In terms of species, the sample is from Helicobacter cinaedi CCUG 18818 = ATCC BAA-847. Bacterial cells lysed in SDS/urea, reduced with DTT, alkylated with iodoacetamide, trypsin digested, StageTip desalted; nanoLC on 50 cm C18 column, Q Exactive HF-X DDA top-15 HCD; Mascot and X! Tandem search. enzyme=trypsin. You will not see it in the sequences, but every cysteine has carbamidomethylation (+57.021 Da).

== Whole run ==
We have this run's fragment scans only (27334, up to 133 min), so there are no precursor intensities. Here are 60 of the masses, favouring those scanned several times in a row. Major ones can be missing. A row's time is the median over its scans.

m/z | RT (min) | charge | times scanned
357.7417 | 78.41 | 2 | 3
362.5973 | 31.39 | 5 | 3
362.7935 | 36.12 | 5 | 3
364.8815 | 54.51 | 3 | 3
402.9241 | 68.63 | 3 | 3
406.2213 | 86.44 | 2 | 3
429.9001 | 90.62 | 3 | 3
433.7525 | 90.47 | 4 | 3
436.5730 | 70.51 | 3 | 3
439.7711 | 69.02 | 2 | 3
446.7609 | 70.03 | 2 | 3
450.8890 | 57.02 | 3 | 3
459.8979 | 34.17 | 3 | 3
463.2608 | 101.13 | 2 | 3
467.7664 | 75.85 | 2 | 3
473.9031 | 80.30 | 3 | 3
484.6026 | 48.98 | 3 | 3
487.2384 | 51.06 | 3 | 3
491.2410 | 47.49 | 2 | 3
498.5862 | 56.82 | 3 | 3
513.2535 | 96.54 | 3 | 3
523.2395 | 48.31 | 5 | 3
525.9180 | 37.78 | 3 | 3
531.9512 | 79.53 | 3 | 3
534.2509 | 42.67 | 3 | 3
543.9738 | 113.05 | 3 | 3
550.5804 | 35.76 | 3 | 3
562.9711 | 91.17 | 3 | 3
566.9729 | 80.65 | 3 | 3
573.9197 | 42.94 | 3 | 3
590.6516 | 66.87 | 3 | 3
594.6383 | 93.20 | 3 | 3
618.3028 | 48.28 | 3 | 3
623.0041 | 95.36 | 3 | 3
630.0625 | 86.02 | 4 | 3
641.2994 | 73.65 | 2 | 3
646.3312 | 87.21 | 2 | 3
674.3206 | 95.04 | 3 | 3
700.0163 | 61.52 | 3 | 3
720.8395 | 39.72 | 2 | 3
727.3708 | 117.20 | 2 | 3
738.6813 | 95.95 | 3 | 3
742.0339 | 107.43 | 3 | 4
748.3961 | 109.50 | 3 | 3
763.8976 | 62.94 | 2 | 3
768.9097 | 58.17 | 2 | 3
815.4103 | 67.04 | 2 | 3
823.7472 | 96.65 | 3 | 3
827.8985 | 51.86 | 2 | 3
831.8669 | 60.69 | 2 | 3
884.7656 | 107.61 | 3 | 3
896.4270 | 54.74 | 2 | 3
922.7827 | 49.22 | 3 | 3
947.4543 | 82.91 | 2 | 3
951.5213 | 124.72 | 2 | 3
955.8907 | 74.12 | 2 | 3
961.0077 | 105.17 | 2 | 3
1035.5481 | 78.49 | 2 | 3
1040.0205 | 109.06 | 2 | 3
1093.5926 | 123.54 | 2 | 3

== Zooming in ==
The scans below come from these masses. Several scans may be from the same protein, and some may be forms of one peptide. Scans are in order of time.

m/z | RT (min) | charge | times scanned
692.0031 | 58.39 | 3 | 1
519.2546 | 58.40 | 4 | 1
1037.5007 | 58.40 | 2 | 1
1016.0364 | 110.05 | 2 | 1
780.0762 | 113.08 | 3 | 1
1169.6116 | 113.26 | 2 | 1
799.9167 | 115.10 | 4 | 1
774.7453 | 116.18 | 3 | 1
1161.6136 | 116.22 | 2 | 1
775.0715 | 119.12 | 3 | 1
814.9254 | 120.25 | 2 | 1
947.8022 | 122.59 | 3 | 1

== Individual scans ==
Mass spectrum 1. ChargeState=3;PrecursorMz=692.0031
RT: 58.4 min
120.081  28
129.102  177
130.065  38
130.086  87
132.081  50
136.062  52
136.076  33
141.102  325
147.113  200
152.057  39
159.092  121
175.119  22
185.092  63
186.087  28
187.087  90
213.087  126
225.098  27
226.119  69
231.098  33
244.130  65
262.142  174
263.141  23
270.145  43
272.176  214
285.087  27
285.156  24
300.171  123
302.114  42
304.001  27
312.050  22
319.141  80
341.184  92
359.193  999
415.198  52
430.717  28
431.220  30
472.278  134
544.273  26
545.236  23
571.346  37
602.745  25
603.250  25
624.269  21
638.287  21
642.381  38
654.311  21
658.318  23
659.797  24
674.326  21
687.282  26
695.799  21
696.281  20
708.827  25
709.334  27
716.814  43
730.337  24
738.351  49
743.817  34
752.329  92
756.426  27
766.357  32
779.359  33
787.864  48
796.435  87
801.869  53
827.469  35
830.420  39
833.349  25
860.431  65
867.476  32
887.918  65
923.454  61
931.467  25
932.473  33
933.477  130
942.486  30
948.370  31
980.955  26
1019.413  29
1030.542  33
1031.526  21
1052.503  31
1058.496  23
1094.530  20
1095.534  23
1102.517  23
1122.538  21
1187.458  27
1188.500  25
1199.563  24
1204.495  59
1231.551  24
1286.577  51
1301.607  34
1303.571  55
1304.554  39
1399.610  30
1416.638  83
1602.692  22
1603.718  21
Explained peaks: 359.193 y3, 272.176 a2, 147.113 y1, 129.102 y1-18, 262.142 y2, 472.278 y4, 213.087 internal-PD, 300.171 b2, 159.092 W immonium, 341.184 y3-18, 752.329 b13^2, 130.086 y1-17, 887.918 y16^2, 244.130 y2-18, 185.092 internal-PD-28, 801.869 b14^2, 415.198 b3, 716.814 b12^2, 302.114 internal-WD, 642.381 y6, 571.346 y5, 827.469 y8, 743.817 b13-17^2, 766.357 y14^2, 942.486 y9, 186.087 internal-AN, 756.426 y7, 980.955 y17^2, 285.156 internal-NAV, 1231.551 y11, 659.797 b11^2, 658.318 b5, 545.236 internal-WDKD, 1102.517 y10, 263.141 b4-18^2, 654.311 y17^3, 624.269 b10^2
Match: LWDKDGKECDANAVIPDK [near certain, 99%]
Protein: Isocitrate dehydrogenase [NADP] (HCBAA847_2314, A0AAI8MQD2)

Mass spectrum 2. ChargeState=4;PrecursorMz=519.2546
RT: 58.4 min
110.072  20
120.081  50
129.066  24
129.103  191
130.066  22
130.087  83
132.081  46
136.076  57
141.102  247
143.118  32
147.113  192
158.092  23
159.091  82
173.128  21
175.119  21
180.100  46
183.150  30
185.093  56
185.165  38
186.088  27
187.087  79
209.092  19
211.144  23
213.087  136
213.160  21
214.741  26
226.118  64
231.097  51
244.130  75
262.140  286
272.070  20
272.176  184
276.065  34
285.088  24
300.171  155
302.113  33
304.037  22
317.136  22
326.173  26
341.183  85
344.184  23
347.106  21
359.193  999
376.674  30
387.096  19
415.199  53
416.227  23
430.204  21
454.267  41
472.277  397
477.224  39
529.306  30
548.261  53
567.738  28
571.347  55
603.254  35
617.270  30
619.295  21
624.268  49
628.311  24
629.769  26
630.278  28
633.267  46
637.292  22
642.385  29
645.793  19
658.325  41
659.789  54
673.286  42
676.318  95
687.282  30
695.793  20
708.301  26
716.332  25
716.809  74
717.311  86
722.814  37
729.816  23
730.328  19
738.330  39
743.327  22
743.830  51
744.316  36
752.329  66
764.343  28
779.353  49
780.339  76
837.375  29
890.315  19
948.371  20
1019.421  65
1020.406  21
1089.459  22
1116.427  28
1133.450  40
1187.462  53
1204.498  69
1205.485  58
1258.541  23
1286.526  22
The same neutral mass as scan 1, at another charge and at about the same time. The peaks in common include that scan's b12^2, b13^2, y1, y2, y3, y4, y5 and y6.
Explained peaks: 359.193 y3, 472.277 y4, 262.140 y2, 147.113 y1, 129.103 y1-18, 272.176 a2, 300.171 b2, 213.087 internal-PD, 717.311 b12^2 isotope, 341.183 y3-18, 130.087 y1-17, 159.091 W immonium, 244.130 y2-18, 716.809 b12^2, 752.329 b13^2, 185.093 internal-PD-28, 571.347 y5, 659.789 b11^2, 415.199 b3, 624.268 b10^2, 180.100 y3^2, 454.267 y4-18, 658.325 b5, 185.165 internal-VI-28, 276.065 internal-CD, 302.113 internal-WD, 183.150 internal-IP-28, 642.385 y6, 186.088 internal-AN, 326.173 internal-IPD, 708.301 b12-17^2, 211.144 internal-IP, 158.092 internal-AN-28, 743.327 b13-18^2, 213.160 internal-VI
Match: LWDKDGKECDANAVIPDK [near certain, 99%]
Protein: Isocitrate dehydrogenase [NADP] (HCBAA847_2314, A0AAI8MQD2)
Apparently also in the isolation window: VM(+15.99)RDDFVGAAGMNR, charge 3, m/z 518.91; its peaks: 175.119 y1, 477.224 y4, 548.261 y5, 619.295 y6, 633.267 b5, 676.318 y7, 780.339 b6

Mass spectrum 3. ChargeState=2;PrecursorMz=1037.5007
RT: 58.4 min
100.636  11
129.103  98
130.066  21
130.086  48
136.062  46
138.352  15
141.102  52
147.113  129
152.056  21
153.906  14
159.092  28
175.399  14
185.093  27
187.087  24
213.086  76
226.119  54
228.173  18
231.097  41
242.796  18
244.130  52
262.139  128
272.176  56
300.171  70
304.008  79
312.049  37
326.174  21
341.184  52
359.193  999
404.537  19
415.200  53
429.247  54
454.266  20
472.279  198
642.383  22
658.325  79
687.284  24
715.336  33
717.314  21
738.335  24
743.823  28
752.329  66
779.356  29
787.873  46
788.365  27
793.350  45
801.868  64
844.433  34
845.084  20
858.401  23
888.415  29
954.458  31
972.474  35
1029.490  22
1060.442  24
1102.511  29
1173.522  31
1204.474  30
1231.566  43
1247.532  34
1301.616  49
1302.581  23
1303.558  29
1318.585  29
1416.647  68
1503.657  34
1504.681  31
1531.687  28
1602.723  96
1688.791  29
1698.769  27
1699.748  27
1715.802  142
The same neutral mass as scan 1, in a different charge state and at about the same time. The peaks in common include scan 1's b14^2, y1, y2, y3, y4, y6, y10 and y11.
Explained peaks: 359.193 y3, 472.279 y4, 1715.802 b15, 147.113 y1, 262.139 y2, 129.103 y1-18, 1602.723 b14, 658.325 b5, 213.086 internal-PD, 300.171 b2, 752.329 b13^2, 801.868 b14^2, 272.176 a2, 429.247 internal-KDGK, 415.200 b3, 341.184 y3-18, 244.130 y2-18, 130.086 y1-17, 793.350 b14-17^2, 1231.566 y11, 972.474 b8, 1503.657 b13, 1247.532 b10, 715.336 b6, 954.458 b8-18, 1318.585 b11, 1102.511 y10, 1531.687 y14, 743.823 b13-17^2, 159.092 W immonium, 1698.769 b15-17, 185.093 internal-PD-28, 858.401 b15^2, 642.383 y6, 326.174 internal-IPD, 454.266 y4-18
Match: LWDKDGKECDANAVIPDK [near certain, 99%]
Protein: Isocitrate dehydrogenase [NADP] (HCBAA847_2314, A0AAI8MQD2)

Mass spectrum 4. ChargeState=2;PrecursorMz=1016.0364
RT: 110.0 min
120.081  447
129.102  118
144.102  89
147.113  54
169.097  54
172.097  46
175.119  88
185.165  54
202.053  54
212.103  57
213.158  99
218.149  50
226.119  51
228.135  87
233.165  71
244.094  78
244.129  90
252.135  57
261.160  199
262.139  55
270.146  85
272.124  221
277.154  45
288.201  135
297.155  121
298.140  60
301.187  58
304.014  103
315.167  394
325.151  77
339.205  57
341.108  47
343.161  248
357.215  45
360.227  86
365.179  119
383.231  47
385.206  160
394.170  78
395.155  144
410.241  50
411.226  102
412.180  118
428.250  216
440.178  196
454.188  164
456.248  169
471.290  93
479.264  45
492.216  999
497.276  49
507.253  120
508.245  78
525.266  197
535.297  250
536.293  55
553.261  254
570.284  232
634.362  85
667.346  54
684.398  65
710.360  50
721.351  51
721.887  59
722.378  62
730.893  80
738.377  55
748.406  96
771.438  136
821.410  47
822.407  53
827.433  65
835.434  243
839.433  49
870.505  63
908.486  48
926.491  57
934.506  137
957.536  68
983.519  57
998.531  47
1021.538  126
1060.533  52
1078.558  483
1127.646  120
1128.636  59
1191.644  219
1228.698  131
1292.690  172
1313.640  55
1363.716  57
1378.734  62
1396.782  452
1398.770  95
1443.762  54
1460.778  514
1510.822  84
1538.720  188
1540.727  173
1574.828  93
Explained peaks: 1460.778 y15, 1078.558 y11, 1396.782 y15-64, 315.167 a4, 553.261 b6-17, 535.297 y5, 343.161 b4, 835.434 y8, 570.284 b6, 272.124 internal-N(+0.98)GV, 1191.644 y12, 428.250 a5, 1292.690 y13, 456.248 b5, 385.206 internal-N(+0.98)GVL, 934.506 y9, 771.438 y8-64, 1228.698 y13-64, 1021.538 y10, 1127.646 y12-64, 365.179 y3, 129.102 y1-18, 748.406 y7, 471.290 y5-64, 1574.828 y16, 244.129 internal-GSV, 634.362 y6, 270.146 internal-PAT, 1510.822 y16-64, 730.893 y15^2, 244.094 b3, 325.151 b4-18, 957.536 y10-64, 870.505 y9-64, 722.378 y15-17^2, 721.887 y15-18^2, 301.187 y3-64, 1363.716 y14, 252.135 internal-PAT-18, 738.377 b8, 667.346 b7, 147.113 y1, 1443.762 y15-17, 822.407 b9-17, 1060.533 y11-18, 721.351 b8-17, 226.119 internal-GSV-18, 218.149 y2, 839.433 b9, 821.410 b9-18, 383.231 internal-PATL, 357.215 internal-LGSV
Match: AN(+0.98)GVLNPATLGSVSNVGLM(+15.99)AK as its M+1 isotope [very likely, 90%]
Protein: Isocitrate dehydrogenase [NADP] (HCBAA847_2314, A0AAI8MQD2)

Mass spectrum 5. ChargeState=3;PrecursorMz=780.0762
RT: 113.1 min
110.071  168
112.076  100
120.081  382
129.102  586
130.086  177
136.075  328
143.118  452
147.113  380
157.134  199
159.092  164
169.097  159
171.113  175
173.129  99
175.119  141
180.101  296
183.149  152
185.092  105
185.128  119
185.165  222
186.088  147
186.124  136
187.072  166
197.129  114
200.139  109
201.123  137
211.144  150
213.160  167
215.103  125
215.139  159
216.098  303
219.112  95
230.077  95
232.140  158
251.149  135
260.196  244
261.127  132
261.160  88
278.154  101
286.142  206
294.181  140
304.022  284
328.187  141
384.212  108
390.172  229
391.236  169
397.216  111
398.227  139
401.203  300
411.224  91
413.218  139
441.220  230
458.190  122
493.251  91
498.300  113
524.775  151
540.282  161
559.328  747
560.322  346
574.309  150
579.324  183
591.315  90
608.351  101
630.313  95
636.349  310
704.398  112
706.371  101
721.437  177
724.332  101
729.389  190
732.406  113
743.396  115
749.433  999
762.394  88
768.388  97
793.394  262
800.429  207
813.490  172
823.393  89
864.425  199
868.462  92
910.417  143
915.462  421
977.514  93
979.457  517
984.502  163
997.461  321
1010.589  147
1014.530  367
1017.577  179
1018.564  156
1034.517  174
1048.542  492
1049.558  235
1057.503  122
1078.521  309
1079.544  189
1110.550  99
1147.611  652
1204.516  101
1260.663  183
Explained peaks: 749.433 b7, 559.328 y5, 1147.611 b11, 129.102 y1-18, 979.457 y9, 1048.542 b10, 143.118 a2, 915.462 y9-64, 147.113 y1, 1014.530 y10-64, 636.349 b6, 1078.521 y10, 793.394 y7, 260.196 y2, 800.429 y8-64, 286.142 internal-VDA, 864.425 y8, 729.389 b14-17^2, 130.086 y1-17, 721.437 a7, 171.113 b2, 391.236 y3, 110.071 H immonium, 524.775 b10^2, 574.309 b11^2, 328.187 internal-DVI, 732.406 b7-17, 608.351 a6
Match: GITNLHIPSDVIVDASM(+15.99)PAMLK [near certain, 99%]
Protein: Isocitrate dehydrogenase [NADP] (HCBAA847_2314, A0AAI8MQD2)

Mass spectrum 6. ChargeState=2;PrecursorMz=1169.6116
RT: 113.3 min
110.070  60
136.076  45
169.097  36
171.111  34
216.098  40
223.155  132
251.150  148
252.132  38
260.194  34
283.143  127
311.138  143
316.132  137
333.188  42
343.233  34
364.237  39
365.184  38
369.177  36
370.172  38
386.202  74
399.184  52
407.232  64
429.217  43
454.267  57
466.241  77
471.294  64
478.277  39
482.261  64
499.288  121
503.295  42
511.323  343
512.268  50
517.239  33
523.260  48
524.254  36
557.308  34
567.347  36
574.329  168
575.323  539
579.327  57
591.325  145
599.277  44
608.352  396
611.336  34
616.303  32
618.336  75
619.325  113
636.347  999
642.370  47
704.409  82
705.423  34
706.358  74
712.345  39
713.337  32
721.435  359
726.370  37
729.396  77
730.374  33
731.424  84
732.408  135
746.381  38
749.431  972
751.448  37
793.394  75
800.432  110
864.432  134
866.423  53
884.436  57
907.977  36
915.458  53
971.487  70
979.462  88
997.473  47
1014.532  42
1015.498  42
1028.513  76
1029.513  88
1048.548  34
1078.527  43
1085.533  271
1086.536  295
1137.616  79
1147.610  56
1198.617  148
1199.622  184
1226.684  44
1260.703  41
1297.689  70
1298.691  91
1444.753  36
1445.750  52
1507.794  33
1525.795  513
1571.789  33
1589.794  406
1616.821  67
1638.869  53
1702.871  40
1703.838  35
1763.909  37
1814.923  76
Same neutral mass as scan 5, in a different charge state and at about the same time. A modification may sit on another residue here, which would move the fragments between the two sites. Shared peaks include that scan's b7, b10, b11, y2, y7, y8, y9 and y10.
Explained peaks: 636.347 b6, 749.431 b7, 575.323 y5, 1525.795 y15-64, 1589.794 y15, 608.352 a6, 721.435 a7, 511.323 y5-64, 251.150 internal-LH, 316.132 internal-SMP, 732.408 b7-17, 864.432 y8, 223.155 internal-LH-28, 499.288 b5, 619.325 b6-17, 800.432 y8-64, 979.462 y9, 731.424 b7-18, 1137.616 precursor-64^2, 729.396 b14-17^2, 466.241 internal-TNLH, 618.336 b6-18, 793.394 y7, 706.358 y6, 386.202 b4, 471.294 a5, 482.261 b5-17, 407.232 y3, 110.070 H immonium, 1147.610 b11, 915.458 y9-64, 1638.869 y16-64, 399.184 internal-PSDV, 512.268 internal-PSDVI, 1226.684 y12-64, 429.217 internal-PAM(+15.99)L, 1078.527 y10, 1014.532 y10-64, 1260.703 b12, 1702.871 y16, 216.098 internal-TN, 478.277 y4, 364.237 internal-LHI, 1763.909 b17, 169.097 internal-PA, 369.177 b4-17, 171.111 b2, 343.233 y3-64, 260.194 y2, 611.336 internal-PSDVIV, 1048.548 b10, 1571.789 y15-18
Match: GITNLHIPSDVIVDASMPAM(+15.99)LK [near certain, 99%]
Protein: Isocitrate dehydrogenase [NADP] (HCBAA847_2314, A0AAI8MQD2)
Apparently also in the isolation window: YFVNPTGNFVIGGPQGDAGLTGR, charge 2, m/z 1169.08; its peaks: 311.138 b2, 333.188 y3, 503.295 y5, 524.254 b4, 574.329 y6, 746.381 y8, 971.487 y10, 1028.513 y11, 1085.533 y12, 1198.617 y13, 1297.689 y14, 1444.753 y15

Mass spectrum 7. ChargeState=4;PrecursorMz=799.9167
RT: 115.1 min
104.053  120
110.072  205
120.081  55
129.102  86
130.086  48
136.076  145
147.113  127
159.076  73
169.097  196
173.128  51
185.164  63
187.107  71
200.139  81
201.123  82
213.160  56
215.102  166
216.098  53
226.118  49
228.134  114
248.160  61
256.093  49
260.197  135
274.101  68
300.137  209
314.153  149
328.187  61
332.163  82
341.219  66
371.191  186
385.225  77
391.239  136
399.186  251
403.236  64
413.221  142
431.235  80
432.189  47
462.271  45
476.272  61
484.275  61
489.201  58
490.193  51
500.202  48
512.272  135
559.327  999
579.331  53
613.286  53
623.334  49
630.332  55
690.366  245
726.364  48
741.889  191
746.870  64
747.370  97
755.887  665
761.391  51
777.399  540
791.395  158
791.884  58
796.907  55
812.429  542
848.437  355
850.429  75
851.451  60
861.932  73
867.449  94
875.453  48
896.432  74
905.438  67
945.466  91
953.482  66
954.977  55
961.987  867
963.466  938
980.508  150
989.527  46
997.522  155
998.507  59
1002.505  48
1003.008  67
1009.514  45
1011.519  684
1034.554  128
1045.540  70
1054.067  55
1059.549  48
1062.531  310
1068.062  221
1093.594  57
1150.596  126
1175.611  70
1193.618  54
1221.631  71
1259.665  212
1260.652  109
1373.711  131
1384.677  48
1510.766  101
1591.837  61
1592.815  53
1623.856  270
Compared with scan 5, this peptide measures about 858.43 Da heavier. Recurring here: that scan's y1, y2, y3 and y5.
Explained peaks: 559.327 y5, 963.466 y9, 961.987 b18^2, 1011.519 b19^2, 755.887 b14^2, 812.429 b15^2, 777.399 y7, 848.437 y8, 1062.531 y10, 1623.856 b15, 399.186 internal-PSDV, 690.366 y6, 1068.062 b20^2, 300.137 internal-MPA, 110.072 H immonium, 169.097 internal-PA, 215.102 internal-DV, 314.153 b3-18, 413.221 b4-18, 391.239 y3, 260.197 y2, 512.272 internal-PSDVI, 1373.711 b13, 147.113 y1, 104.053 M immonium, 228.134 internal-NL, 1510.766 b14, 747.370 b14-17^2, 129.102 y1-18, 332.163 b3, 201.123 b2, 200.139 internal-NL-28, 431.235 b4, 159.076 internal-AS, 187.107 internal-DV-28, 1175.611 y11, 1045.540 b10, 274.101 internal-DAS, 1003.008 b19-17^2, 403.236 a4, 185.164 internal-VI-28, 328.187 internal-DVI, 213.160 internal-VI, 173.128 a2, 256.093 internal-DAS-18, 130.086 y1-17, 1059.549 b20-17^2, 1002.505 b19-18^2, 432.189 internal-SMVN, 462.271 y4
Match: ISMVNSDKGITNLHIPSDVIVDASMPAMLK [near certain, 99%]
Protein: Isocitrate dehydrogenase [NADP] (HCBAA847_2314, A0AAI8MQD2)
Apparently also in the isolation window: QSYAGLEDIFLDTK, charge 2, m/z 800.40; its peaks: 216.098 b2, 248.160 y2, 476.272 y4, 851.451 y7, 1150.596 y10, 1221.631 y11

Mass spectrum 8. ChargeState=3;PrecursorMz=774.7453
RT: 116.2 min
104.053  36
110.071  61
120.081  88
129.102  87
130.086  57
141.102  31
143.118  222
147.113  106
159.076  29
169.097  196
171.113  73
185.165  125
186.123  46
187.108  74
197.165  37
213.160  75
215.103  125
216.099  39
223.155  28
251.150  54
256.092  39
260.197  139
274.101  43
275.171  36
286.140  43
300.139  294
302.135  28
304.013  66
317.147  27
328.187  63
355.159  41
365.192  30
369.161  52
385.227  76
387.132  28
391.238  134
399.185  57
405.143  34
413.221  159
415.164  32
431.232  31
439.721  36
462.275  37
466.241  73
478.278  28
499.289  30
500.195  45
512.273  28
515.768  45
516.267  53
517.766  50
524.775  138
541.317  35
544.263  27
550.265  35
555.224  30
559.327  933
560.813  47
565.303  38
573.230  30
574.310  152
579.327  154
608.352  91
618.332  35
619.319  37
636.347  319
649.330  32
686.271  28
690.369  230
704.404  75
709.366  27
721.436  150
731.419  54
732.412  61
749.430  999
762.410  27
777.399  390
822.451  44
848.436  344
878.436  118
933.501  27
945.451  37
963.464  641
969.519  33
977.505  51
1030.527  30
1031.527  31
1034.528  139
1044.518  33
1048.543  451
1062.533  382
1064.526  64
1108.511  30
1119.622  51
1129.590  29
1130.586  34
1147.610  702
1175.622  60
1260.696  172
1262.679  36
Compared with scan 5, this peptide measures about 15.99 Da lighter. Recurring here: that scan's b10, b10^2, b11, b11^2, y1, y2, y3 and y5. Shifted by that mass: scan 5's y7 to 777.399, y8 to 848.436, y9 to 963.464, y10 to 1062.533.
Explained peaks: 749.430 b7, 559.327 y5, 1147.610 b11, 963.464 y9, 1048.543 b10, 777.399 y7, 1062.533 y10, 848.436 y8, 636.347 b6, 300.139 internal-MPA, 690.369 y6, 143.118 a2, 169.097 internal-PA, 1260.696 b12, 413.221 internal-PAML, 574.310 b11^2, 721.436 a7, 260.197 y2, 524.775 b10^2, 391.238 y3, 215.103 internal-DV, 185.165 internal-VI-28, 147.113 y1, 608.352 a6, 129.102 y1-18, 213.160 internal-VI, 187.108 internal-DV-28, 466.241 internal-TNLH, 171.113 b2, 328.187 internal-DVI, 110.071 H immonium, 1175.622 y11, 399.185 internal-PSDV, 130.086 y1-17, 731.419 b7-18, 251.150 internal-LH, 516.267 b10-17^2, 1119.622 a11, 515.768 b10-18^2, 286.140 internal-VDA, 216.099 internal-TN, 565.303 b11-18^2, 462.275 y4, 945.451 y9-18, 619.319 b6-17, 104.053 M immonium, 618.332 b6-18, 1130.586 b11-17, 405.143 internal-DASM, 1044.518 y10-18, 1031.527 b10-18 isotope, 141.102 internal-PA-28, 365.192 internal-NLH, 1030.527 b10-18, 499.289 b5, 1129.590 b11-18, 159.076 internal-AS, 512.273 internal-PSDVI, 223.155 internal-LH-28, 302.135 internal-SDV, 478.278 internal-NLHI
Match: GITNLHIPSDVIVDASMPAMLK [near certain, 99%]
Protein: Isocitrate dehydrogenase [NADP] (HCBAA847_2314, A0AAI8MQD2)

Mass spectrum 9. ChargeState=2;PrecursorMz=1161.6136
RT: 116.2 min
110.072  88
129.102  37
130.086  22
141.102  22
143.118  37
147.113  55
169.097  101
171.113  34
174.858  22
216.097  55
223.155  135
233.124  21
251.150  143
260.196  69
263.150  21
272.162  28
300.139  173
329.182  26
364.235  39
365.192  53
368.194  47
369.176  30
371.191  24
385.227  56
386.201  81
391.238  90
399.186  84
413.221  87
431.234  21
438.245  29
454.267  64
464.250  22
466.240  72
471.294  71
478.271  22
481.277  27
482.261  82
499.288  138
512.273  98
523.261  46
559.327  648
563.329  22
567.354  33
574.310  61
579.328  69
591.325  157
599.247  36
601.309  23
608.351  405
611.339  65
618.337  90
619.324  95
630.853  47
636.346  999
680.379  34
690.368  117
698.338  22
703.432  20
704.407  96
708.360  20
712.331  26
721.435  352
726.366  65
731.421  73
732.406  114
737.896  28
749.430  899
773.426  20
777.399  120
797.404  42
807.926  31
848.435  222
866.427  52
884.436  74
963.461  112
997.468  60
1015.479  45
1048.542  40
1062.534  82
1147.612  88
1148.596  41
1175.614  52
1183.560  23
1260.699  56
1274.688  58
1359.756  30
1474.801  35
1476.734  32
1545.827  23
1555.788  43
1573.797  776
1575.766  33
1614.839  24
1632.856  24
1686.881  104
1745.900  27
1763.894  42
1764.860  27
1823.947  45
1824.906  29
The same neutral mass as scan 8, in a different charge state and at about the same time. Shared peaks include scan 8's y3, y5, y6, y7, y8, y9, y10 and y11.
Explained peaks: 636.346 b6, 749.430 b7, 1573.797 y15, 559.327 y5, 608.351 a6, 721.435 a7, 848.435 y8, 300.139 internal-MPA, 251.150 internal-LH, 499.288 b5, 223.155 internal-LH-28, 777.399 y7, 690.368 y6, 732.406 b7-17, 963.461 y9, 1686.881 y16, 169.097 internal-PA, 512.273 internal-PSDVI, 619.324 b6-17, 391.238 y3, 618.337 b6-18, 110.072 H immonium, 1147.612 b11, 413.221 internal-PAML, 399.186 internal-PSDV, 1062.534 y10, 482.261 b5-17, 386.201 b4, 731.421 b7-18, 466.240 internal-TNLH, 471.294 a5, 260.196 y2, 611.339 internal-PSDVIV, 574.310 b11^2, 1274.688 y12, 1260.699 b12, 216.097 internal-TN, 147.113 y1, 365.192 internal-NLH, 1175.614 y11, 368.194 b4-18, 630.853 b12^2, 1823.947 y17, 1555.788 y15-18, 1763.894 b17, 1048.542 b10, 364.235 internal-LHI, 129.102 y1-18, 143.118 a2, 1474.801 b14, 680.379 b13^2, 171.113 b2, 1476.734 y14, 807.926 b16-18^2, 369.176 b4-17, 1359.756 b13, 272.162 b3, 737.896 b14^2, 1745.900 b17-18, 481.277 b5-18, 329.182 internal-ITN, 1632.856 b16, 1614.839 b16-18, 1545.827 b15, 141.102 internal-PA-28, 130.086 y1-17, 773.426 b15^2
Match: GITNLHIPSDVIVDASMPAMLK [near certain, 99%]
Protein: Isocitrate dehydrogenase [NADP] (HCBAA847_2314, A0AAI8MQD2)

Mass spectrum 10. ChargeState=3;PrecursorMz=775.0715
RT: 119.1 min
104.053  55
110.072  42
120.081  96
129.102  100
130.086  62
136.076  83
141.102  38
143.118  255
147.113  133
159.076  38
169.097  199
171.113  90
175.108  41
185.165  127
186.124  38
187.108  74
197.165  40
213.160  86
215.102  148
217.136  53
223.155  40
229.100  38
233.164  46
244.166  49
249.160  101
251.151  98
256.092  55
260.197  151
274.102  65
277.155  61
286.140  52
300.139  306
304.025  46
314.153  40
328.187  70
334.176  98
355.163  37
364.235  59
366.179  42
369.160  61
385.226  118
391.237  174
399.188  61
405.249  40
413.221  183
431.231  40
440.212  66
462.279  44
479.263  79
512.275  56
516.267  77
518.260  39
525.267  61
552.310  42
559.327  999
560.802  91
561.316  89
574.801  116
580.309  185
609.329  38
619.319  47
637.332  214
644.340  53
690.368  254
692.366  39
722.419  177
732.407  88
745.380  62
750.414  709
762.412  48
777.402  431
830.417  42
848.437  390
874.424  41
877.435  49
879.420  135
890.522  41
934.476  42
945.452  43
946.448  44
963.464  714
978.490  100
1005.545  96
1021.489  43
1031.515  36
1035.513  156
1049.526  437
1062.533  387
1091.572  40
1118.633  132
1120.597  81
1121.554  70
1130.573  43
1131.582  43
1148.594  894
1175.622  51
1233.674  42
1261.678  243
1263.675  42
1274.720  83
Relative to scan 8, the neutral mass is about 0.98 Da heavier. Recurring here: that scan's y4, y5, y6, y7, y8, y9, y10 and y11. Shifted by that mass, divided by the ion's charge: scan 8's b6 to 637.332, b7 to 750.414, b10 to 1049.526, b10^2 to 525.267, b11 to 1148.594.
Explained peaks: 559.327 y5, 1148.594 b11, 963.464 y9, 750.414 b7, 1049.526 b10, 777.402 y7, 848.437 y8, 1062.533 y10, 300.139 internal-MPA, 143.118 a2, 690.368 y6, 1261.678 b12, 637.332 b6, 169.097 internal-PA, 413.221 internal-PAML, 722.419 a7, 391.237 y3, 260.197 y2, 215.102 internal-DV, 147.113 y1, 185.165 internal-VI-28, 574.801 b11^2, 129.102 y1-18, 251.151 internal-LH, 171.113 b2, 732.407 b7-18, 213.160 internal-VI, 1120.597 a11, 479.263 internal-N(+0.98)LHI, 516.267 b10-18^2, 187.108 internal-DV-28, 328.187 internal-DVI, 274.102 internal-DAS, 130.086 y1-17, 399.188 internal-PSDV, 525.267 b10^2, 364.235 internal-LHI, 512.275 internal-PSDVI, 256.092 internal-DAS-18, 104.053 M immonium, 286.140 internal-VDA, 1175.622 y11, 244.166 a3, 619.319 b6-18, 946.448 y9-18 isotope, 462.279 y4, 945.452 y9-18, 366.179 internal-N(+0.98)LH, 110.072 H immonium, 223.155 internal-LH-28, 141.102 internal-PA-28, 159.076 internal-AS, 229.100 internal-MP, 1031.515 b10-18
Match: GITN(+0.98)LHIPSDVIVDASMPAMLK [very likely, 95%]
Protein: Isocitrate dehydrogenase [NADP] (HCBAA847_2314, A0AAI8MQD2)

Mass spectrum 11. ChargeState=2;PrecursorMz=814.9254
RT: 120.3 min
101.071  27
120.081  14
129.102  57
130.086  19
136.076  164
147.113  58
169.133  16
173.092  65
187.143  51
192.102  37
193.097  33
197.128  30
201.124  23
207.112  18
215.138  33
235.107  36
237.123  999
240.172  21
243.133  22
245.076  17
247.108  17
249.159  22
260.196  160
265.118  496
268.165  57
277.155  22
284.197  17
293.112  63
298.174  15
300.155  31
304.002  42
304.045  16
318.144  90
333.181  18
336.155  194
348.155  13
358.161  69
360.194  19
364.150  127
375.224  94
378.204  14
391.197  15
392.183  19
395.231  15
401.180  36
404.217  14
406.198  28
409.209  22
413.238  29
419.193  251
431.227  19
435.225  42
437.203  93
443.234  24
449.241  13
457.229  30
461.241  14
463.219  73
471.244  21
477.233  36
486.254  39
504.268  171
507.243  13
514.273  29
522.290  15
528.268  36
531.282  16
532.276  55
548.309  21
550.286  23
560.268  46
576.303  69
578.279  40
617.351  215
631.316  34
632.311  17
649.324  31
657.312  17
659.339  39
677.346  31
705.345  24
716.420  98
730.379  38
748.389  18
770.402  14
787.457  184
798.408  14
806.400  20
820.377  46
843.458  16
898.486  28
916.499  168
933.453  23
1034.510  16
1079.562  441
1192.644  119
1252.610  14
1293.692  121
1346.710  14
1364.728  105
Explained peaks: 237.123 a2, 265.118 b2, 1079.562 y9, 419.193 b4-18, 617.351 y5, 336.155 b3, 787.457 y7, 504.268 y4, 916.499 y8, 136.076 Y immonium, 260.196 y2, 364.150 internal-YEA, 1293.692 y11, 1192.644 y10, 1364.728 y12, 716.420 y6, 375.224 y3, 437.203 b4, 318.144 b3-18, 463.219 internal-YEAV, 358.161 internal-IED, 173.092 internal-AT, 293.112 internal-YE, 147.113 y1, 129.102 y1-18, 532.276 b5-18, 187.143 internal-TI-28, 486.254 y4-18, 477.233 internal-IYEA, 235.107 internal-YA, 215.138 internal-TI, 300.155 internal-EAV, 197.128 internal-TI-18, 457.229 internal-VIED, 413.238 internal-EAVI, 898.486 y8-18, 406.198 internal-IYE, 550.286 b5, 277.155 internal-IY, 249.159 internal-IY-28, 409.209 a4, 243.133 internal-IE, 471.244 internal-IEDL, 130.086 y1-17, 360.194 internal-TIY-18, 207.112 internal-YA-28, 245.076 internal-ED, 247.108 b2-18, 284.197 internal-AVI, 531.282 y9-18^2, 522.290 a5, 1346.710 y12-18, 378.204 internal-TIY, 449.241 internal-YATI, 507.243 internal-TIYE
Match: TYATIYEAVIEDLK [near certain, 99%]
Protein: Isocitrate dehydrogenase [NADP] (HCBAA847_2314, A0AAI8MQD2)

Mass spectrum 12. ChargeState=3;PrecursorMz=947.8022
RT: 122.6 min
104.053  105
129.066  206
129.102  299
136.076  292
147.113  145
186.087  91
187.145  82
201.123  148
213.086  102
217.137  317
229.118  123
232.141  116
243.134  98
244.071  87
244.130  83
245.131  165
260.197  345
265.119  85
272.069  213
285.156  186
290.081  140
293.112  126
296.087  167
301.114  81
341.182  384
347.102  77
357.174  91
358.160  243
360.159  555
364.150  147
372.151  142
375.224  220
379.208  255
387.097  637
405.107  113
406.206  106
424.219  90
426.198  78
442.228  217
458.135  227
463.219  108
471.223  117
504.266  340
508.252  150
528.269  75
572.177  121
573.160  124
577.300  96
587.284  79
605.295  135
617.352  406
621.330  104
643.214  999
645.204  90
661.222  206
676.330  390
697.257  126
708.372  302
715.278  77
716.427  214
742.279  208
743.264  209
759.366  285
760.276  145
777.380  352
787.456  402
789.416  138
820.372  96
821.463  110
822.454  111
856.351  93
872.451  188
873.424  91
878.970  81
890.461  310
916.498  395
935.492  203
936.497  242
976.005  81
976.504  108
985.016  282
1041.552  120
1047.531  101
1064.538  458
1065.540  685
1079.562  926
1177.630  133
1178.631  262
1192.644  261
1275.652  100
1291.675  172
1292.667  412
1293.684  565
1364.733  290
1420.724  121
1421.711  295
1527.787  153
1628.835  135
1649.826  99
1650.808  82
Against scan 11, the neutral mass is about 1212.55 Da heavier. Recurring here: that scan's y5, y6, y7, y8, y9, y10, y11 and y12.
Explained peaks: 643.214 b6-18, 1079.562 y9, 387.097 b3-18, 1293.684 y11, 617.352 y5, 787.456 y7, 916.498 y8, 676.330 internal-PDKTYA, 341.182 internal-PDK, 260.197 y2, 504.266 y4, 129.102 y1-18, 136.076 Y immonium, 1364.733 y12, 985.016 y17^2, 1192.644 y10, 358.160 internal-IED, 458.135 b4-18, 375.224 y3, 442.228 internal-PDKT, 716.427 y6, 272.069 b2-18, 743.264 b7-17, 742.279 b7-18, 661.222 b6, 285.156 internal-NAV, 1527.787 y13, 201.123 internal-DL-28, 364.150 internal-YEA, 147.113 y1, 372.151 internal-DANA, 290.081 b2, 1628.835 y14, 605.295 internal-PDKTY, 293.112 internal-YE, 573.160 b5-17, 229.118 internal-DL, 572.177 b5-18, 1041.552 y18^2, 405.107 b3, 463.219 internal-YEAV, 976.504 y17-17^2, 213.086 internal-PD, 243.134 internal-IE, 856.351 b8-17, 186.087 internal-AN, 265.119 internal-TY, 244.130 internal-DK, 301.114 internal-DAN, 976.005 y17-18^2, 878.970 y15^2, 347.102 internal-CDA
Match: ECDANAVIPDKTYATIYEAVIEDLK [near certain, 99%]
Protein: Isocitrate dehydrogenase [NADP] (HCBAA847_2314, A0AAI8MQD2)
Apparently also in the isolation window: MLDLENIENLSLEFGR, charge 2, m/z 946.98; its peaks: 232.141 y2, 245.131 b2, 360.159 b3, 379.208 y3, 508.252 y4, 708.372 y6, 935.492 y8, 1064.538 y9

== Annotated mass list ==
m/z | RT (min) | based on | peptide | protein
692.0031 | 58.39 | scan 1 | LWDKDGKECDANAVIPDK | Isocitrate dehydrogenase [NADP] (A0AAI8MQD2)
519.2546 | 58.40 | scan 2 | LWDKDGKECDANAVIPDK | Isocitrate dehydrogenase [NADP] (A0AAI8MQD2)
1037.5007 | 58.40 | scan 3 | LWDKDGKECDANAVIPDK | Isocitrate dehydrogenase [NADP] (A0AAI8MQD2)
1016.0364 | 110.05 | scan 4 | AN(+0.98)GVLNPATLGSVSNVGLM(+15.99)AK as its M+1 isotope | Isocitrate dehydrogenase [NADP] (A0AAI8MQD2)
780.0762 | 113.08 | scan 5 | GITNLHIPSDVIVDASM(+15.99)PAMLK | Isocitrate dehydrogenase [NADP] (A0AAI8MQD2)
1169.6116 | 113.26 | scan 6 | GITNLHIPSDVIVDASMPAM(+15.99)LK | Isocitrate dehydrogenase [NADP] (A0AAI8MQD2)
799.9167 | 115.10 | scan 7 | ISMVNSDKGITNLHIPSDVIVDASMPAMLK | Isocitrate dehydrogenase [NADP] (A0AAI8MQD2)
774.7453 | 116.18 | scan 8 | GITNLHIPSDVIVDASMPAMLK | Isocitrate dehydrogenase [NADP] (A0AAI8MQD2)
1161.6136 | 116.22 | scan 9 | GITNLHIPSDVIVDASMPAMLK | Isocitrate dehydrogenase [NADP] (A0AAI8MQD2)
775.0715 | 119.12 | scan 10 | GITN(+0.98)LHIPSDVIVDASMPAMLK | Isocitrate dehydrogenase [NADP] (A0AAI8MQD2)
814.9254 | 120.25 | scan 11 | TYATIYEAVIEDLK | Isocitrate dehydrogenase [NADP] (A0AAI8MQD2)
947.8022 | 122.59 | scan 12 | ECDANAVIPDKTYATIYEAVIEDLK | Isocitrate dehydrogenase [NADP] (A0AAI8MQD2)

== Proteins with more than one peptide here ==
- Scans 1, 2, 3, 4, 5, 6, 7, 8, 9, 10, 11 and 12: 6 peptides of Isocitrate dehydrogenase [NADP] (HCBAA847_2314, A0AAI8MQD2). These scans cover residues 323-352 and 357-409 of its 734 residues.